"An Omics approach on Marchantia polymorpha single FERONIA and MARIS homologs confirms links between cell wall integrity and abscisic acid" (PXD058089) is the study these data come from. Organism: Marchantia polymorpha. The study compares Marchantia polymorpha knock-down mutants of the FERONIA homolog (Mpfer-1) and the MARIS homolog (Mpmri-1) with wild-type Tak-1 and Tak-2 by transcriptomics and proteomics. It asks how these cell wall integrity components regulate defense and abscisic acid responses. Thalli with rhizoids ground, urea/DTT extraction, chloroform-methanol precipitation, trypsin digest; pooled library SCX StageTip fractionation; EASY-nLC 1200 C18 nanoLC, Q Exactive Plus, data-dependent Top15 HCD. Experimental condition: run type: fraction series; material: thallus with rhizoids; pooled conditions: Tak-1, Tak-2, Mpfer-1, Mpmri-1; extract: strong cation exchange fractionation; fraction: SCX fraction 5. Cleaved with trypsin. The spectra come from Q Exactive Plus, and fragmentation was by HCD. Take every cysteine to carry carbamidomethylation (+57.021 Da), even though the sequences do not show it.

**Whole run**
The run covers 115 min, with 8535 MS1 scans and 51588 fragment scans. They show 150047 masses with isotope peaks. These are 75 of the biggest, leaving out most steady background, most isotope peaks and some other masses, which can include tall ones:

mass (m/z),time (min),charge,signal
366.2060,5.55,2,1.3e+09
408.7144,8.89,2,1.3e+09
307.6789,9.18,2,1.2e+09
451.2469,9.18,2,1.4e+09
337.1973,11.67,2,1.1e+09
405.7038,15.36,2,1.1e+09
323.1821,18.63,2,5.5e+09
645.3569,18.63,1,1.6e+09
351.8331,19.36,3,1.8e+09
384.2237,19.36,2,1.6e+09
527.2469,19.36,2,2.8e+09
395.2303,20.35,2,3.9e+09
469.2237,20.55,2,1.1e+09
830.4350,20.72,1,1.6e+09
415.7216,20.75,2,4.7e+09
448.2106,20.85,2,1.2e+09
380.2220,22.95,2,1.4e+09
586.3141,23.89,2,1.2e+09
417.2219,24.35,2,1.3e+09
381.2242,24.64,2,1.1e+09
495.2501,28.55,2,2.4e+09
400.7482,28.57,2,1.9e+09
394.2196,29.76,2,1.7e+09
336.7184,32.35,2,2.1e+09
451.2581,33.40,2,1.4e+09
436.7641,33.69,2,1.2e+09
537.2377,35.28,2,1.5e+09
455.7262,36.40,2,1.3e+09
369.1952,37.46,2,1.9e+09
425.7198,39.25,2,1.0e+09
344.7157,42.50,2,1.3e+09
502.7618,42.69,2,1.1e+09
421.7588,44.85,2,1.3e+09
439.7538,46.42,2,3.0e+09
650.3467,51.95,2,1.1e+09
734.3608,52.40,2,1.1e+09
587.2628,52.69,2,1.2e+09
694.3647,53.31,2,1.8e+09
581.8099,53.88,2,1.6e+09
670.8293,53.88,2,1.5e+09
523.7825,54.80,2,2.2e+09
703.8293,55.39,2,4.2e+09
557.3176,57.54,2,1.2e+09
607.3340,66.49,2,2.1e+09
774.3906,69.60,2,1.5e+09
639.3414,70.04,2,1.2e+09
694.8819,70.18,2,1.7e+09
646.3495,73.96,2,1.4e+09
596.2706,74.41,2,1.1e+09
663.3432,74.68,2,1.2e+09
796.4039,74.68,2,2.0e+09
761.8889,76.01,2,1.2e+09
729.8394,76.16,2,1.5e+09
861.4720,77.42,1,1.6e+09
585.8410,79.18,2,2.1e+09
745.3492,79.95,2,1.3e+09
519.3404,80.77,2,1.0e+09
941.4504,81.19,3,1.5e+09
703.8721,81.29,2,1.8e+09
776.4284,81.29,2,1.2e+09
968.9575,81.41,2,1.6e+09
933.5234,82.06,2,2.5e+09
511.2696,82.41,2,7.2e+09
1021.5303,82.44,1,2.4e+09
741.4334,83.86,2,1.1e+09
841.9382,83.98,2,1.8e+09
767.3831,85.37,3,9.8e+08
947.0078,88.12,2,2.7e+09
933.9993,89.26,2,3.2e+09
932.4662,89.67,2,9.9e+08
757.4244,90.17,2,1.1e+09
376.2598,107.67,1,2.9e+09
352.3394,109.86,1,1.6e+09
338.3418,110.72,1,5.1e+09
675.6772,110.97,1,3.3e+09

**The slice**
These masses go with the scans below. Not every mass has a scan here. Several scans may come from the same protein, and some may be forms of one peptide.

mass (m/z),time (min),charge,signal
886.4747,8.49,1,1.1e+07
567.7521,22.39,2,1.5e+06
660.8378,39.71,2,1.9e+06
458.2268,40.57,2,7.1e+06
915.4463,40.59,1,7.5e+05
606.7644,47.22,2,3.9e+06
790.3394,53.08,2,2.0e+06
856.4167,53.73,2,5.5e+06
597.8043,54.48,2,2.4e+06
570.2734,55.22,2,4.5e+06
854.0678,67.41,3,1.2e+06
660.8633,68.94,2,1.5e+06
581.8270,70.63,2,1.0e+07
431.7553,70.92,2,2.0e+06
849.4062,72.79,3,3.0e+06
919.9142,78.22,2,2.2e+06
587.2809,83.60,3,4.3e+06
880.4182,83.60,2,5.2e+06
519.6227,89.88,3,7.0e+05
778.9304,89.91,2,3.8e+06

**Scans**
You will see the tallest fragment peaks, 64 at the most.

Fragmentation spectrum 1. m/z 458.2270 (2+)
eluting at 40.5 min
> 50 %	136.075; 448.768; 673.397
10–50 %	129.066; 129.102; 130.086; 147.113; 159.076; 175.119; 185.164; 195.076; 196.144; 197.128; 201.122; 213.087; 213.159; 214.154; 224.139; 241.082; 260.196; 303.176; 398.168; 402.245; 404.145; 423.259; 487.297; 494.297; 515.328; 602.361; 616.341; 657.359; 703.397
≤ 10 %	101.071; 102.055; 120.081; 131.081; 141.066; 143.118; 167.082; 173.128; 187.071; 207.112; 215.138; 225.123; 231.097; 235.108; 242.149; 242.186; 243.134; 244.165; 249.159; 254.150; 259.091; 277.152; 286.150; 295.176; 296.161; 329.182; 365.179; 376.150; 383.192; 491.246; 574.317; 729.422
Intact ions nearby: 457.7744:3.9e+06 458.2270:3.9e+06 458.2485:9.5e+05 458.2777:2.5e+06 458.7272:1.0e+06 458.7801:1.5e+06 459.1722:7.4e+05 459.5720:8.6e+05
Best candidate: EEYAYLK
Estimated confidence: 99%
Peaks accounted for:
147.113  y1
260.196  y2
423.259  y3
494.297  y4
657.359  y5
329.182  y5^2
259.091  b2
129.102  y1-H2O
130.086  y1-NH3
242.186  y2-H2O
241.082  b2-H2O
404.145  b3-H2O
102.055  a1
231.097  a2
398.168  internal YAY
136.075  Y immonium

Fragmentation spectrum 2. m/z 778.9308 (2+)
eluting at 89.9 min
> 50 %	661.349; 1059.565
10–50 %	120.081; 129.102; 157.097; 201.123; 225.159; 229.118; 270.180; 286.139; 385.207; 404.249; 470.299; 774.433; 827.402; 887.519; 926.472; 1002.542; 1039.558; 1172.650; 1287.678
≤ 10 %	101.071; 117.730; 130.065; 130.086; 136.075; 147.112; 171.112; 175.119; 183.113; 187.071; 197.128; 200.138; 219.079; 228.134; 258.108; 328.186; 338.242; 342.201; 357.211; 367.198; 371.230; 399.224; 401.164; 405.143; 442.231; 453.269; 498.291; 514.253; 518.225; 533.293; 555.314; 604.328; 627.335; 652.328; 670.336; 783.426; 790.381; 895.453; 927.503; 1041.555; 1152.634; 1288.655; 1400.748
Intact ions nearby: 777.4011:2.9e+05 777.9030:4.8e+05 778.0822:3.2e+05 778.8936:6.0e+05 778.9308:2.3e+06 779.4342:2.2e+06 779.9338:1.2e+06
Best candidate: GVLDIGDIIGAEGTVK
Estimated confidence: 99%
Peaks accounted for:
147.112  y1
404.249  y4
533.293  y5
604.328  y6
661.349  y7
774.433  y8
887.519  y9
1002.542  y10
1059.565  y11
1172.650  y12
1287.678  y13
1400.748  y14
157.097  b2
270.180  b3
385.207  b4
498.291  b5
555.314  b6
670.336  b7
783.426  b8
130.086  y1-NH3
1041.555  y11-H2O
367.198  b4-H2O
652.328  b7-H2O
129.102  a2
357.211  a4
470.299  a5
171.112  internal IG
183.113  internal TV-H2O
187.071  internal EG
201.123  internal TV
229.118  internal LD
258.108  internal GAE
286.139  internal DIG
328.186  internal VLD
342.201  internal LDI
399.224  internal LDIG
401.164  internal DIGD

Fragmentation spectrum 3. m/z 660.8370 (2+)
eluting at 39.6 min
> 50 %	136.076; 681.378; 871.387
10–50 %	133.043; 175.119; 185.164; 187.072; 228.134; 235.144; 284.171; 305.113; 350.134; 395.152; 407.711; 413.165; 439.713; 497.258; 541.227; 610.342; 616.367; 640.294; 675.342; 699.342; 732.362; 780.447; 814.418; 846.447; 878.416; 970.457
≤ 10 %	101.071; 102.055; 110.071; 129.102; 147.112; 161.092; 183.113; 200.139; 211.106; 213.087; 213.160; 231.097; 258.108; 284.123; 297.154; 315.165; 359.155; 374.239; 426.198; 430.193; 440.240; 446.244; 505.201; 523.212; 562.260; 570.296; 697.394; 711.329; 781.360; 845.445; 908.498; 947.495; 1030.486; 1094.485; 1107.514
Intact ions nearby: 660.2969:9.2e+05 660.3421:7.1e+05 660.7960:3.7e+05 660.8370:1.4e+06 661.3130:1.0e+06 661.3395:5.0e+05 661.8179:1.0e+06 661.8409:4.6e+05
Best candidate: (pyro)-QATEQVAIGGHAR
Estimated confidence: 99%
Peaks accounted for:
175.119  y1
440.240  y4
497.258  y5
610.342  y6
681.378  y7
780.447  y8
908.498  y9
284.123  b3
413.165  b4
541.227  b5
640.294  b6
711.329  b7
446.244  y9-NH3^2
395.152  b4-H2O
523.212  b5-H2O
228.134  internal IGG
359.155  internal TEQ
430.193  internal ATEQ
101.071  Q immonium
102.055  E immonium
110.071  H immonium

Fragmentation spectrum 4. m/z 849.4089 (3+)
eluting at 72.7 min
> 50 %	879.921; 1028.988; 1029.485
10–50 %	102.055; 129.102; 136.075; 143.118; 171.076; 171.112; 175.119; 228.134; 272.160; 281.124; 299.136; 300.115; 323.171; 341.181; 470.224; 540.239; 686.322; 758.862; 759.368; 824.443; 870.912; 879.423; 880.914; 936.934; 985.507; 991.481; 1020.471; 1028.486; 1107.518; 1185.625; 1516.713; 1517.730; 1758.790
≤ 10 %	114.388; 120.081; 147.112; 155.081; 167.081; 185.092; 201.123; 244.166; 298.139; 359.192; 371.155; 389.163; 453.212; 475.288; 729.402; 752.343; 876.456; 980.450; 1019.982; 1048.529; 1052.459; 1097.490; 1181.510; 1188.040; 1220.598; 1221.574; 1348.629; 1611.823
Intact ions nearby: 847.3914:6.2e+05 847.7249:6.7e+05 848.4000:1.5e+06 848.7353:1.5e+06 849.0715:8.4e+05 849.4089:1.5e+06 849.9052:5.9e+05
Best candidate: AVTSEPSN(deam)PGSPAELDDEAEMLKR at M+2
Estimated confidence: 55%
Next best: AVTSEPSNPGSPAELDDEAEMLKR at M+3 (confidence 35%)
Peaks accounted for under the best match:
175.119  y1
876.456  y7
991.481  y8
1348.629  y11
1516.713  y13
758.862  y13^2
879.423  y16^2
936.934  y17^2
980.450  y18^2
1028.988  y19^2
171.112  b2
272.160  b3
359.192  b4
729.402  y6-H2O
870.912  y16-NH3^2
1019.982  y19-H2O^2
1020.471  y19-NH3^2
341.181  b4-H2O
470.224  b5-H2O
143.118  a2
244.166  a3
298.139  internal PAE
102.055  E immonium
759.368  y13^2+i
879.921  y16^2+i
1029.485  y19^2+i

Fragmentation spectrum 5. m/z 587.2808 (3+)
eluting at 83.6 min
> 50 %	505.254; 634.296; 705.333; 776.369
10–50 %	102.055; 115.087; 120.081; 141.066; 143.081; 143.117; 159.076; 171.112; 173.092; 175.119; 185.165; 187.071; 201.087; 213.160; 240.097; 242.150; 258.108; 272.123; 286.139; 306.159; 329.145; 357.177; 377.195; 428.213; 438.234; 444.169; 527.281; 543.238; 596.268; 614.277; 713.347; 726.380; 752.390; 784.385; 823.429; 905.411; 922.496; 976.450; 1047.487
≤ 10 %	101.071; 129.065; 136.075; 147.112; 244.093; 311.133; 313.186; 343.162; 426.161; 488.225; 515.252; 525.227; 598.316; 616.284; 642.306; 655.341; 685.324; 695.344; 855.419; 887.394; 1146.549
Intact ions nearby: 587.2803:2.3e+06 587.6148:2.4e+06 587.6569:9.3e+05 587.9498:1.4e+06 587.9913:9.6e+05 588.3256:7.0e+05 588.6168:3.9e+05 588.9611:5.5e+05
Best candidate: ADAGEVAVAAEAAEQAMR
Estimated confidence: 99%
Peaks accounted for:
175.119  y1
306.159  y2
377.195  y3
505.254  y4
634.296  y5
705.333  y6
776.369  y7
905.411  y8
976.450  y9
1047.487  y10
1146.549  y11
187.071  b2
258.108  b3
444.169  b5
543.238  b6
614.277  b7
713.347  b8
784.385  b9
855.419  b10
488.225  y4-NH3
616.284  y5-H2O
887.394  y8-H2O
240.097  b3-H2O
426.161  b5-H2O
525.227  b6-H2O
596.268  b7-H2O
159.076  a2
115.087  internal AA-CO
129.065  internal AG
143.081  internal AA
143.117  internal VA-CO
171.112  internal VA
173.092  internal AE-CO
201.087  internal AE
242.150  internal AVA
244.093  internal DAG
272.123  internal AAE
286.139  internal GEV
311.133  internal AEQ-H2O
313.186  internal AVAA
329.145  internal AEQ
343.162  internal AAEA
357.177  internal AGEV
101.071  Q immonium
102.055  E immonium
Looks chimeric with: VIEAGANALVAGSAVYGAK (3+), giving y1 147.112, b2 213.160, y4 438.234, b7 655.341, b8 726.380, y8 752.390, y9 823.429, y10 922.496

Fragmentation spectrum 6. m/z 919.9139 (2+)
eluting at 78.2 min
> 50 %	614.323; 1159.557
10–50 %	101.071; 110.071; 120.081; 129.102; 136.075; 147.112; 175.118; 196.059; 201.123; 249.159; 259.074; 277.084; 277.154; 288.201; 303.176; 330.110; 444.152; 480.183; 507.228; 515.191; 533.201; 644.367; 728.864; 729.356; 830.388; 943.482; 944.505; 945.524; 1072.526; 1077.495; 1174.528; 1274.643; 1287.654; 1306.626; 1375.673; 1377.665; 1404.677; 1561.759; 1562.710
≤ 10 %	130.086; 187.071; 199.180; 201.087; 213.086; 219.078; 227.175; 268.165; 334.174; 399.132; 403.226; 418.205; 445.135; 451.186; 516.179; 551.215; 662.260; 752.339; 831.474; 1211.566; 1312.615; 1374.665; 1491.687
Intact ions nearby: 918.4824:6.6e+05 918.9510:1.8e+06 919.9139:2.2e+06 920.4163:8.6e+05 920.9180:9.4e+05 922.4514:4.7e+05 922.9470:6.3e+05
Best candidate: EM(ox)ANAFSELTDPVDQR
Estimated confidence: 99%
Peaks accounted for:
175.118  y1
303.176  y2
418.205  y3
614.323  y5
729.356  y6
943.482  y8
1072.526  y9
1159.557  y10
1306.626  y11
1377.665  y12
277.084  b2
533.201  b5
213.086  b2-CH4SO
259.074  b2-H2O
330.110  b3-H2O
444.152  b4-H2O
445.135  b4-NH3
515.191  b5-H2O
516.179  b5-NH3
662.260  b6-H2O
219.078  internal M(ox)A
101.071  Q immonium
120.081  F immonium

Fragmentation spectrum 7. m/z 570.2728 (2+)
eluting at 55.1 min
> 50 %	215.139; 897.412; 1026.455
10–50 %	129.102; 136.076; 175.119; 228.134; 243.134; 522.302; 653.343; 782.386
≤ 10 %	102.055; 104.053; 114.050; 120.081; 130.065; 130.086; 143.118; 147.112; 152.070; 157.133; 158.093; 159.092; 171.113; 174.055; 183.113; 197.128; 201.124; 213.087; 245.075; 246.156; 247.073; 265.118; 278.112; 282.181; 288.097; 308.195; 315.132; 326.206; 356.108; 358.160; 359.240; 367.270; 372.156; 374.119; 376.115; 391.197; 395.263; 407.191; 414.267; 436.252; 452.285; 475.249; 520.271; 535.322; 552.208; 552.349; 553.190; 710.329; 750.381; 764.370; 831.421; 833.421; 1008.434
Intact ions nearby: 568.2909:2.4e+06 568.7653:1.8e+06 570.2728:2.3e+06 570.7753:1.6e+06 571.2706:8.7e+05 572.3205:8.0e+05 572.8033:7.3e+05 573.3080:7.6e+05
Best candidate: IEDEMYLAR
Estimated confidence: 99%
Peaks accounted for:
175.119  y1
246.156  y2
359.240  y3
522.302  y4
653.343  y5
782.386  y6
897.412  y7
1026.455  y8
243.134  b2
358.160  b3
158.093  y1-NH3
764.370  y6-H2O
215.139  a2
245.075  internal ED
356.108  internal EDE-H2O
374.119  internal EDE
376.115  internal DEM
102.055  E immonium
104.053  M immonium
136.076  Y immonium

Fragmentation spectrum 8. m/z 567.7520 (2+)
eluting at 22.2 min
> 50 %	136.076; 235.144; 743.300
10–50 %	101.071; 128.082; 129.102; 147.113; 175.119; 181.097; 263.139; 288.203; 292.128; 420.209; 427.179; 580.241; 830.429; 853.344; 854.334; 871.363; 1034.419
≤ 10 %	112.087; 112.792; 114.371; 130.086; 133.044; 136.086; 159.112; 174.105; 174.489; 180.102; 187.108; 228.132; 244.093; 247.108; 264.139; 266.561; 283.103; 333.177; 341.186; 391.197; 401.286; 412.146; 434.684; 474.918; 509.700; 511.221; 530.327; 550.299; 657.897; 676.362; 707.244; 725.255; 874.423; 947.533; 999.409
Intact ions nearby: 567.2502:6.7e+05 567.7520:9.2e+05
Best candidate: VYQYCSGEK at M+1
Estimated confidence: 99%
Peaks accounted for:
147.113  y1
333.177  y3
420.209  y4
580.241  y5
743.300  y6
871.363  y7
1034.419  y8
263.139  b2
391.197  b3
129.102  y1-H2O
130.086  y1-NH3
853.344  y7-H2O
854.334  y7-NH3
427.179  y7-H2O^2
235.144  a2
292.128  internal YQ
101.071  Q immonium
133.044  C(cam) immonium
136.076  Y immonium

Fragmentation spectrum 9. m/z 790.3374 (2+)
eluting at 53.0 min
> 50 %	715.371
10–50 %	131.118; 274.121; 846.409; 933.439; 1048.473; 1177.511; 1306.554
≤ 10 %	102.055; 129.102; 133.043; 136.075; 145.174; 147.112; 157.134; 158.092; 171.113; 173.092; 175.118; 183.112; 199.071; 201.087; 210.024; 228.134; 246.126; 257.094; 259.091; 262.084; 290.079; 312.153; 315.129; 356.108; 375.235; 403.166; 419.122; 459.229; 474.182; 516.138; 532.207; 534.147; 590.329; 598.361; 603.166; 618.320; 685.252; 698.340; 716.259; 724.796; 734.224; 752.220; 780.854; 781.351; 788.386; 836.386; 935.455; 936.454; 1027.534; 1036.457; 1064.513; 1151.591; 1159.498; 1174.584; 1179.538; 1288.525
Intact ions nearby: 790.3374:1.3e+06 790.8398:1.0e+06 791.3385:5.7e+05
Best candidate: LCEEDSMPGGESLR
Estimated confidence: 99%
Peaks accounted for:
175.118  y1
375.235  y3
618.320  y6
715.371  y7
846.409  y8
933.439  y9
1048.473  y10
1177.511  y11
1306.554  y12
274.121  b2
403.166  b3
532.207  b4
158.092  y1-NH3
698.340  y7-NH3
1159.498  y11-H2O
724.796  y13-H2O^2
716.259  b6-H2O
246.126  a2
259.091  internal EE
262.084  internal CE-CO
290.079  internal CE
419.122  internal CEE
534.147  internal CEED
102.055  E immonium
133.043  C(cam) immonium

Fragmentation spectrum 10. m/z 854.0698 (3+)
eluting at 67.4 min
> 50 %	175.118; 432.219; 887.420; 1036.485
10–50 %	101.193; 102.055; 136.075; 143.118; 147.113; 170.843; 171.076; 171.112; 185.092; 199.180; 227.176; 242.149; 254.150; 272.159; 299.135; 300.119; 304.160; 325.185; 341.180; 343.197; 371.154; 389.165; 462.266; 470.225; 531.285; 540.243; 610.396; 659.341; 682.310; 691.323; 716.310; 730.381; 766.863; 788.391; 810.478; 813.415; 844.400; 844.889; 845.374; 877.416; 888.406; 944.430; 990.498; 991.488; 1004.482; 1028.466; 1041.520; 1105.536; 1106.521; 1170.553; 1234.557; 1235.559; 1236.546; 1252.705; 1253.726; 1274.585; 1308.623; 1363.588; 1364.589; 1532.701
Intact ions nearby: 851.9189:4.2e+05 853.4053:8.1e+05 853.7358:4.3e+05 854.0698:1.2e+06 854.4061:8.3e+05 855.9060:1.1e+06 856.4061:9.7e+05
Best candidate: AVTSEPSNPGSP(ox)AELDDEAEMLKR at M+1
Estimated confidence: 65%
Next best: AVTSEPSNPGSPAELDDEAEM(ox)LKR at M+1 (confidence 15%); AVTSEPSNP(ox)GSPAELDDEAEMLKR at M+1 (confidence 10%)
Peaks accounted for under the best match:
175.118  y1
991.488  y8
1106.521  y9
1532.701  y13
766.863  y13^2
887.420  y16^2
944.430  y17^2
1036.485  y19^2
171.112  b2
272.159  b3
730.381  y6-NH3
1235.559  y23-H2O^2
254.150  b3-H2O
341.180  b4-H2O
470.225  b5-H2O
143.118  a2
299.135  internal PSN
540.243  internal PSNPGS
102.055  E immonium

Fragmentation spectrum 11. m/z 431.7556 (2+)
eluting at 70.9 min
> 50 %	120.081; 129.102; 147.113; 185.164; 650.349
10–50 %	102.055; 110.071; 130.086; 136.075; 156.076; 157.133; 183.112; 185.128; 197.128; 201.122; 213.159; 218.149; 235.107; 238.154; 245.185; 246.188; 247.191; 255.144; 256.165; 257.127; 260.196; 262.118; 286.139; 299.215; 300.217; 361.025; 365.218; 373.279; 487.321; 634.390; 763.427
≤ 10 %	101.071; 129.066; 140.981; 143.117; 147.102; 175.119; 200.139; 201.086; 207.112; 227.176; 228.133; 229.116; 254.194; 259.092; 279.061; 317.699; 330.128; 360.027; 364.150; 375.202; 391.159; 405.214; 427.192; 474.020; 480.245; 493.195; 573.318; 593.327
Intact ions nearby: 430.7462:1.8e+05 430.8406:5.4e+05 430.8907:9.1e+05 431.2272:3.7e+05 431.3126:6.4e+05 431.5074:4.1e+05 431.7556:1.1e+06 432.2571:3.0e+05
Best candidate: VIGLDFAK
Estimated confidence: 99%
Peaks accounted for:
147.113  y1
218.149  y2
365.218  y3
480.245  y4
593.327  y5
650.349  y6
763.427  y7
213.159  b2
129.102  y1-H2O
130.086  y1-NH3
200.139  y2-H2O
201.122  y2-NH3
185.164  a2
286.139  internal GLD
120.081  F immonium

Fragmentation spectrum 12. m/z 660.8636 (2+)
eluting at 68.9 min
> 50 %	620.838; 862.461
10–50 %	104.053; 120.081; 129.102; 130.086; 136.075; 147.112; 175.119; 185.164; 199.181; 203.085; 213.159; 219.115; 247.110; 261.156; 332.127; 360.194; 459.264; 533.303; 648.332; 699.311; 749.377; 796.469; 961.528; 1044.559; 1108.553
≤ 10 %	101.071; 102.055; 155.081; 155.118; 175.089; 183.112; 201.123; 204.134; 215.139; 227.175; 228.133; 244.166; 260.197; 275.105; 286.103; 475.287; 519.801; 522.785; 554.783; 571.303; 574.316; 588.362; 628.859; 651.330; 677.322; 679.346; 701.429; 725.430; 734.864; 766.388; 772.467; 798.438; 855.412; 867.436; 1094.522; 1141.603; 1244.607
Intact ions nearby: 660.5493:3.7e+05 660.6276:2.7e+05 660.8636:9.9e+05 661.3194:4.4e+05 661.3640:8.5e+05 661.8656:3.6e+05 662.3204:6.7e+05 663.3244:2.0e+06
Best candidate: LVM(ox)VLTDSASIR
Estimated confidence: 99%
Peaks accounted for:
175.119  y1
533.303  y5
648.332  y6
749.377  y7
862.461  y8
961.528  y9
554.783  y10^2
213.159  b2
360.194  b3
459.264  b4
1044.559  y10-CH4SO
522.785  y10-CH4SO^2
185.164  a2
628.859  p-CH4SO^2
104.053  M immonium

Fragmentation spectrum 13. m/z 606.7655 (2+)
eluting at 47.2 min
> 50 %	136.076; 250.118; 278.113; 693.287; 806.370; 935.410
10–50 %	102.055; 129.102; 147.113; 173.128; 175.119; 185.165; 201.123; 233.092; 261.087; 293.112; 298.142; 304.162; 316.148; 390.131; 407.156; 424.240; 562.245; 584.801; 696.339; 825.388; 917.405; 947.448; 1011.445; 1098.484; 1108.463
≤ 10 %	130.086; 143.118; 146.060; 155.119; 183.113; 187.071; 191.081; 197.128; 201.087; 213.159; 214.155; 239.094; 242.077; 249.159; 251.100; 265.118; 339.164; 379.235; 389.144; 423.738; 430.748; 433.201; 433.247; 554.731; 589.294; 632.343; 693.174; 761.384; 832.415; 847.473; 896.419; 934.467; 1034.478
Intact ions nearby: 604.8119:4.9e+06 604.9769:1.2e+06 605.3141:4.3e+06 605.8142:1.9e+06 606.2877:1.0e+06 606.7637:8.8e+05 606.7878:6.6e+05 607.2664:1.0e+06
Best candidate: NYEIMEEER
Estimated confidence: 99%
Peaks accounted for:
175.119  y1
304.162  y2
433.201  y3
562.245  y4
693.287  y5
806.370  y6
935.410  y7
1098.484  y8
278.113  b2
407.156  b3
917.405  y7-H2O
261.087  b2-NH3
389.144  b3-H2O
390.131  b3-NH3
250.118  a2
265.118  internal YE-CO
293.112  internal YE
102.055  E immonium
136.076  Y immonium

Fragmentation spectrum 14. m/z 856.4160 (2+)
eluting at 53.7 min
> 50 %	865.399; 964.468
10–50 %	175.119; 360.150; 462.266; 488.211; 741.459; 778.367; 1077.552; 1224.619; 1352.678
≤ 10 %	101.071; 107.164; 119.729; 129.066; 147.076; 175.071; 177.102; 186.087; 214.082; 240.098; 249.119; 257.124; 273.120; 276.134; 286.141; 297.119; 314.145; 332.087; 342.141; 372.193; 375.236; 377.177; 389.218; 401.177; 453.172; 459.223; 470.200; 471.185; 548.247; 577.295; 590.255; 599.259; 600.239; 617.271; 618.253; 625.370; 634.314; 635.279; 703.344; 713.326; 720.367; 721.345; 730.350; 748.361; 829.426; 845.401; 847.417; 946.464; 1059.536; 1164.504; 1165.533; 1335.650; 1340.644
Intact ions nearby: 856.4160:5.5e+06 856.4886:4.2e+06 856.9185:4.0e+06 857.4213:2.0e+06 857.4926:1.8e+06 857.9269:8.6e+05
Best candidate: SSGQQFLVSGSGDSTVR
Estimated confidence: 99%
Peaks accounted for:
175.119  y1
375.236  y3
462.266  y4
577.295  y5
634.314  y6
721.345  y7
778.367  y8
865.399  y9
964.468  y10
1077.552  y11
1224.619  y12
1352.678  y13
175.071  b2
360.150  b4
488.211  b5
635.279  b6
748.361  b7
946.464  y10-H2O
1059.536  y11-H2O
1335.650  y13-NH3
214.082  b3-H2O
342.141  b4-H2O
470.200  b5-H2O
471.185  b5-NH3
617.271  b6-H2O
618.253  b6-NH3
730.350  b7-H2O
829.426  b8-H2O
147.076  a2
720.367  a7
186.087  internal GQ
257.124  internal QQ
273.120  internal SGQ
276.134  internal QF
314.145  internal GQQ
389.218  internal QFL
401.177  internal SGQQ
101.071  Q immonium

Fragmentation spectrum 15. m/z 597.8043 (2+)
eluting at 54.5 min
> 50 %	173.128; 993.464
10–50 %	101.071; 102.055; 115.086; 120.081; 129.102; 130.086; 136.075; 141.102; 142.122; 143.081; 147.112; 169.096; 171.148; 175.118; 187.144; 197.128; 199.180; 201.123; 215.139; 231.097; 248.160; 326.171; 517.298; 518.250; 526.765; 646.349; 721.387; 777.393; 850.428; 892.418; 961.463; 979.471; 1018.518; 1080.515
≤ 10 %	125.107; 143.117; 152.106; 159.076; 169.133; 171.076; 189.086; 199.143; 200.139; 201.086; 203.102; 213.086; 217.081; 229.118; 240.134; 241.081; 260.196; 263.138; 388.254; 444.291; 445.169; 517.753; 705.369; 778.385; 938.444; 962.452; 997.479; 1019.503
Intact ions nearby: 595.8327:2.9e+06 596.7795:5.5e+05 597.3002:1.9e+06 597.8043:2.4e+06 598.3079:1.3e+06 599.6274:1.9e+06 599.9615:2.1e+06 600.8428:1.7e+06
Best candidate: LTEEGFEQIK at M+1
Estimated confidence: 90%
Peaks accounted for:
147.112  y1
260.196  y2
388.254  y3
517.298  y4
721.387  y6
850.428  y7
979.471  y8
1080.515  y9
215.139  b2
129.102  y1-H2O
130.086  y1-NH3
646.349  y5-H2O
961.463  y8-H2O
962.452  y8-NH3
197.128  b2-H2O
326.171  b3-H2O
187.144  a2
101.071  Q immonium
102.055  E immonium
120.081  F immonium

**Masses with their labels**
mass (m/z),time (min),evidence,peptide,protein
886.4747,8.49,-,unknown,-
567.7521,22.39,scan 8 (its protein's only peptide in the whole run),VYQYCSGEK at M+1,NAD(+) diphosphatase (A0AAF6AJY5) (rests on one peptide)
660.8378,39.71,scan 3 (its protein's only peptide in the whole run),(pyro)-QATEQVAIGGHAR,NAD(+) diphosphatase (A0AAF6AJY5) (rests on one peptide)
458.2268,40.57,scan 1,EEYAYLK,MENG
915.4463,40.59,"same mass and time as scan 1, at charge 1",EEYAYLK,MENG
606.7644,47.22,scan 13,NYEIMEEER,Band 7 domain-containing protein (A0A176WG14)
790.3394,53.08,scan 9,LCEEDSMPGGESLR,tRNA (guanine-N(7)-)-methyltransferase non-catalytic subunit (A0A176WB24)
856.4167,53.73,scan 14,SSGQQFLVSGSGDSTVR,tRNA (guanine-N(7)-)-methyltransferase non-catalytic subunit (A0A176WB24)
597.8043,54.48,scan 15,LTEEGFEQIK at M+1,Lysine--tRNA ligase (A0A176WLD0)
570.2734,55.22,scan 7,IEDEMYLAR,Band 7 domain-containing protein (A0A176WG14)
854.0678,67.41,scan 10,AVTSEPSNPGSP(ox)AELDDEAEMLKR at M+1 (site uncertain),MENG
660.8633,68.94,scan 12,LVM(ox)VLTDSASIR,Lysine--tRNA ligase (A0A176WLD0)
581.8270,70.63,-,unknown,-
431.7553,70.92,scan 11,VIGLDFAK,MENG
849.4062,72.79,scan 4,AVTSEPSN(deam)PGSPAELDDEAEMLKR at M+2 (uncertain),MENG
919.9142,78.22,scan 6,EM(ox)ANAFSELTDPVDQR,Lysine--tRNA ligase (A0A176WLD0)
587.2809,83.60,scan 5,ADAGEVAVAAEAAEQAMR,tRNA (guanine-N(7)-)-methyltransferase non-catalytic subunit (A0A176WB24)
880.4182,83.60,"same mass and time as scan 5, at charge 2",ADAGEVAVAAEAAEQAMR,tRNA (guanine-N(7)-)-methyltransferase non-catalytic subunit (A0A176WB24)
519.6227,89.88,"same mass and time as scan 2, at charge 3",GVLDIGDIIGAEGTVK,Lysine--tRNA ligase (A0A176WLD0)
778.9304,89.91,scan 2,GVLDIGDIIGAEGTVK,Lysine--tRNA ligase (A0A176WLD0)

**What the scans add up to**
- Scans 1, 4, 10 and 11: 3 peptides of 2-phytyl-1,4-beta-naphthoquinone methyltransferase, chloroplastic (MENG, A0AAF6BFI2). These scans cover residues 134-157, 223-230 and 336-342 of its 383 residues.
- Scans 2, 6, 12 and 15: 4 peptides of Lysine--tRNA ligase (AXG93_2852s1540, A0A176WLD0). These scans cover residues 196-221, 519-534 and 600-611 of its 622 residues.
- Scans 3 and 8: 2 peptides of NAD(+) diphosphatase (Mp_1g00430, A0AAF6AJY5). These scans cover residues 193-205 and 379-387 of its 425 residues.
- Scans 5, 9 and 14: 3 peptides of tRNA (guanine-N(7)-)-methyltransferase non-catalytic subunit (AXG93_2956s1310, A0A176WB24). These scans cover residues 254-270, 428-441 and 449-466 of its 496 residues.
- Scans 7 and 13: 2 peptides of Band 7 domain-containing protein (AXG93_1793s1200, A0A176WG14). These scans cover residues 241-249 and 304-312 of its 384 residues.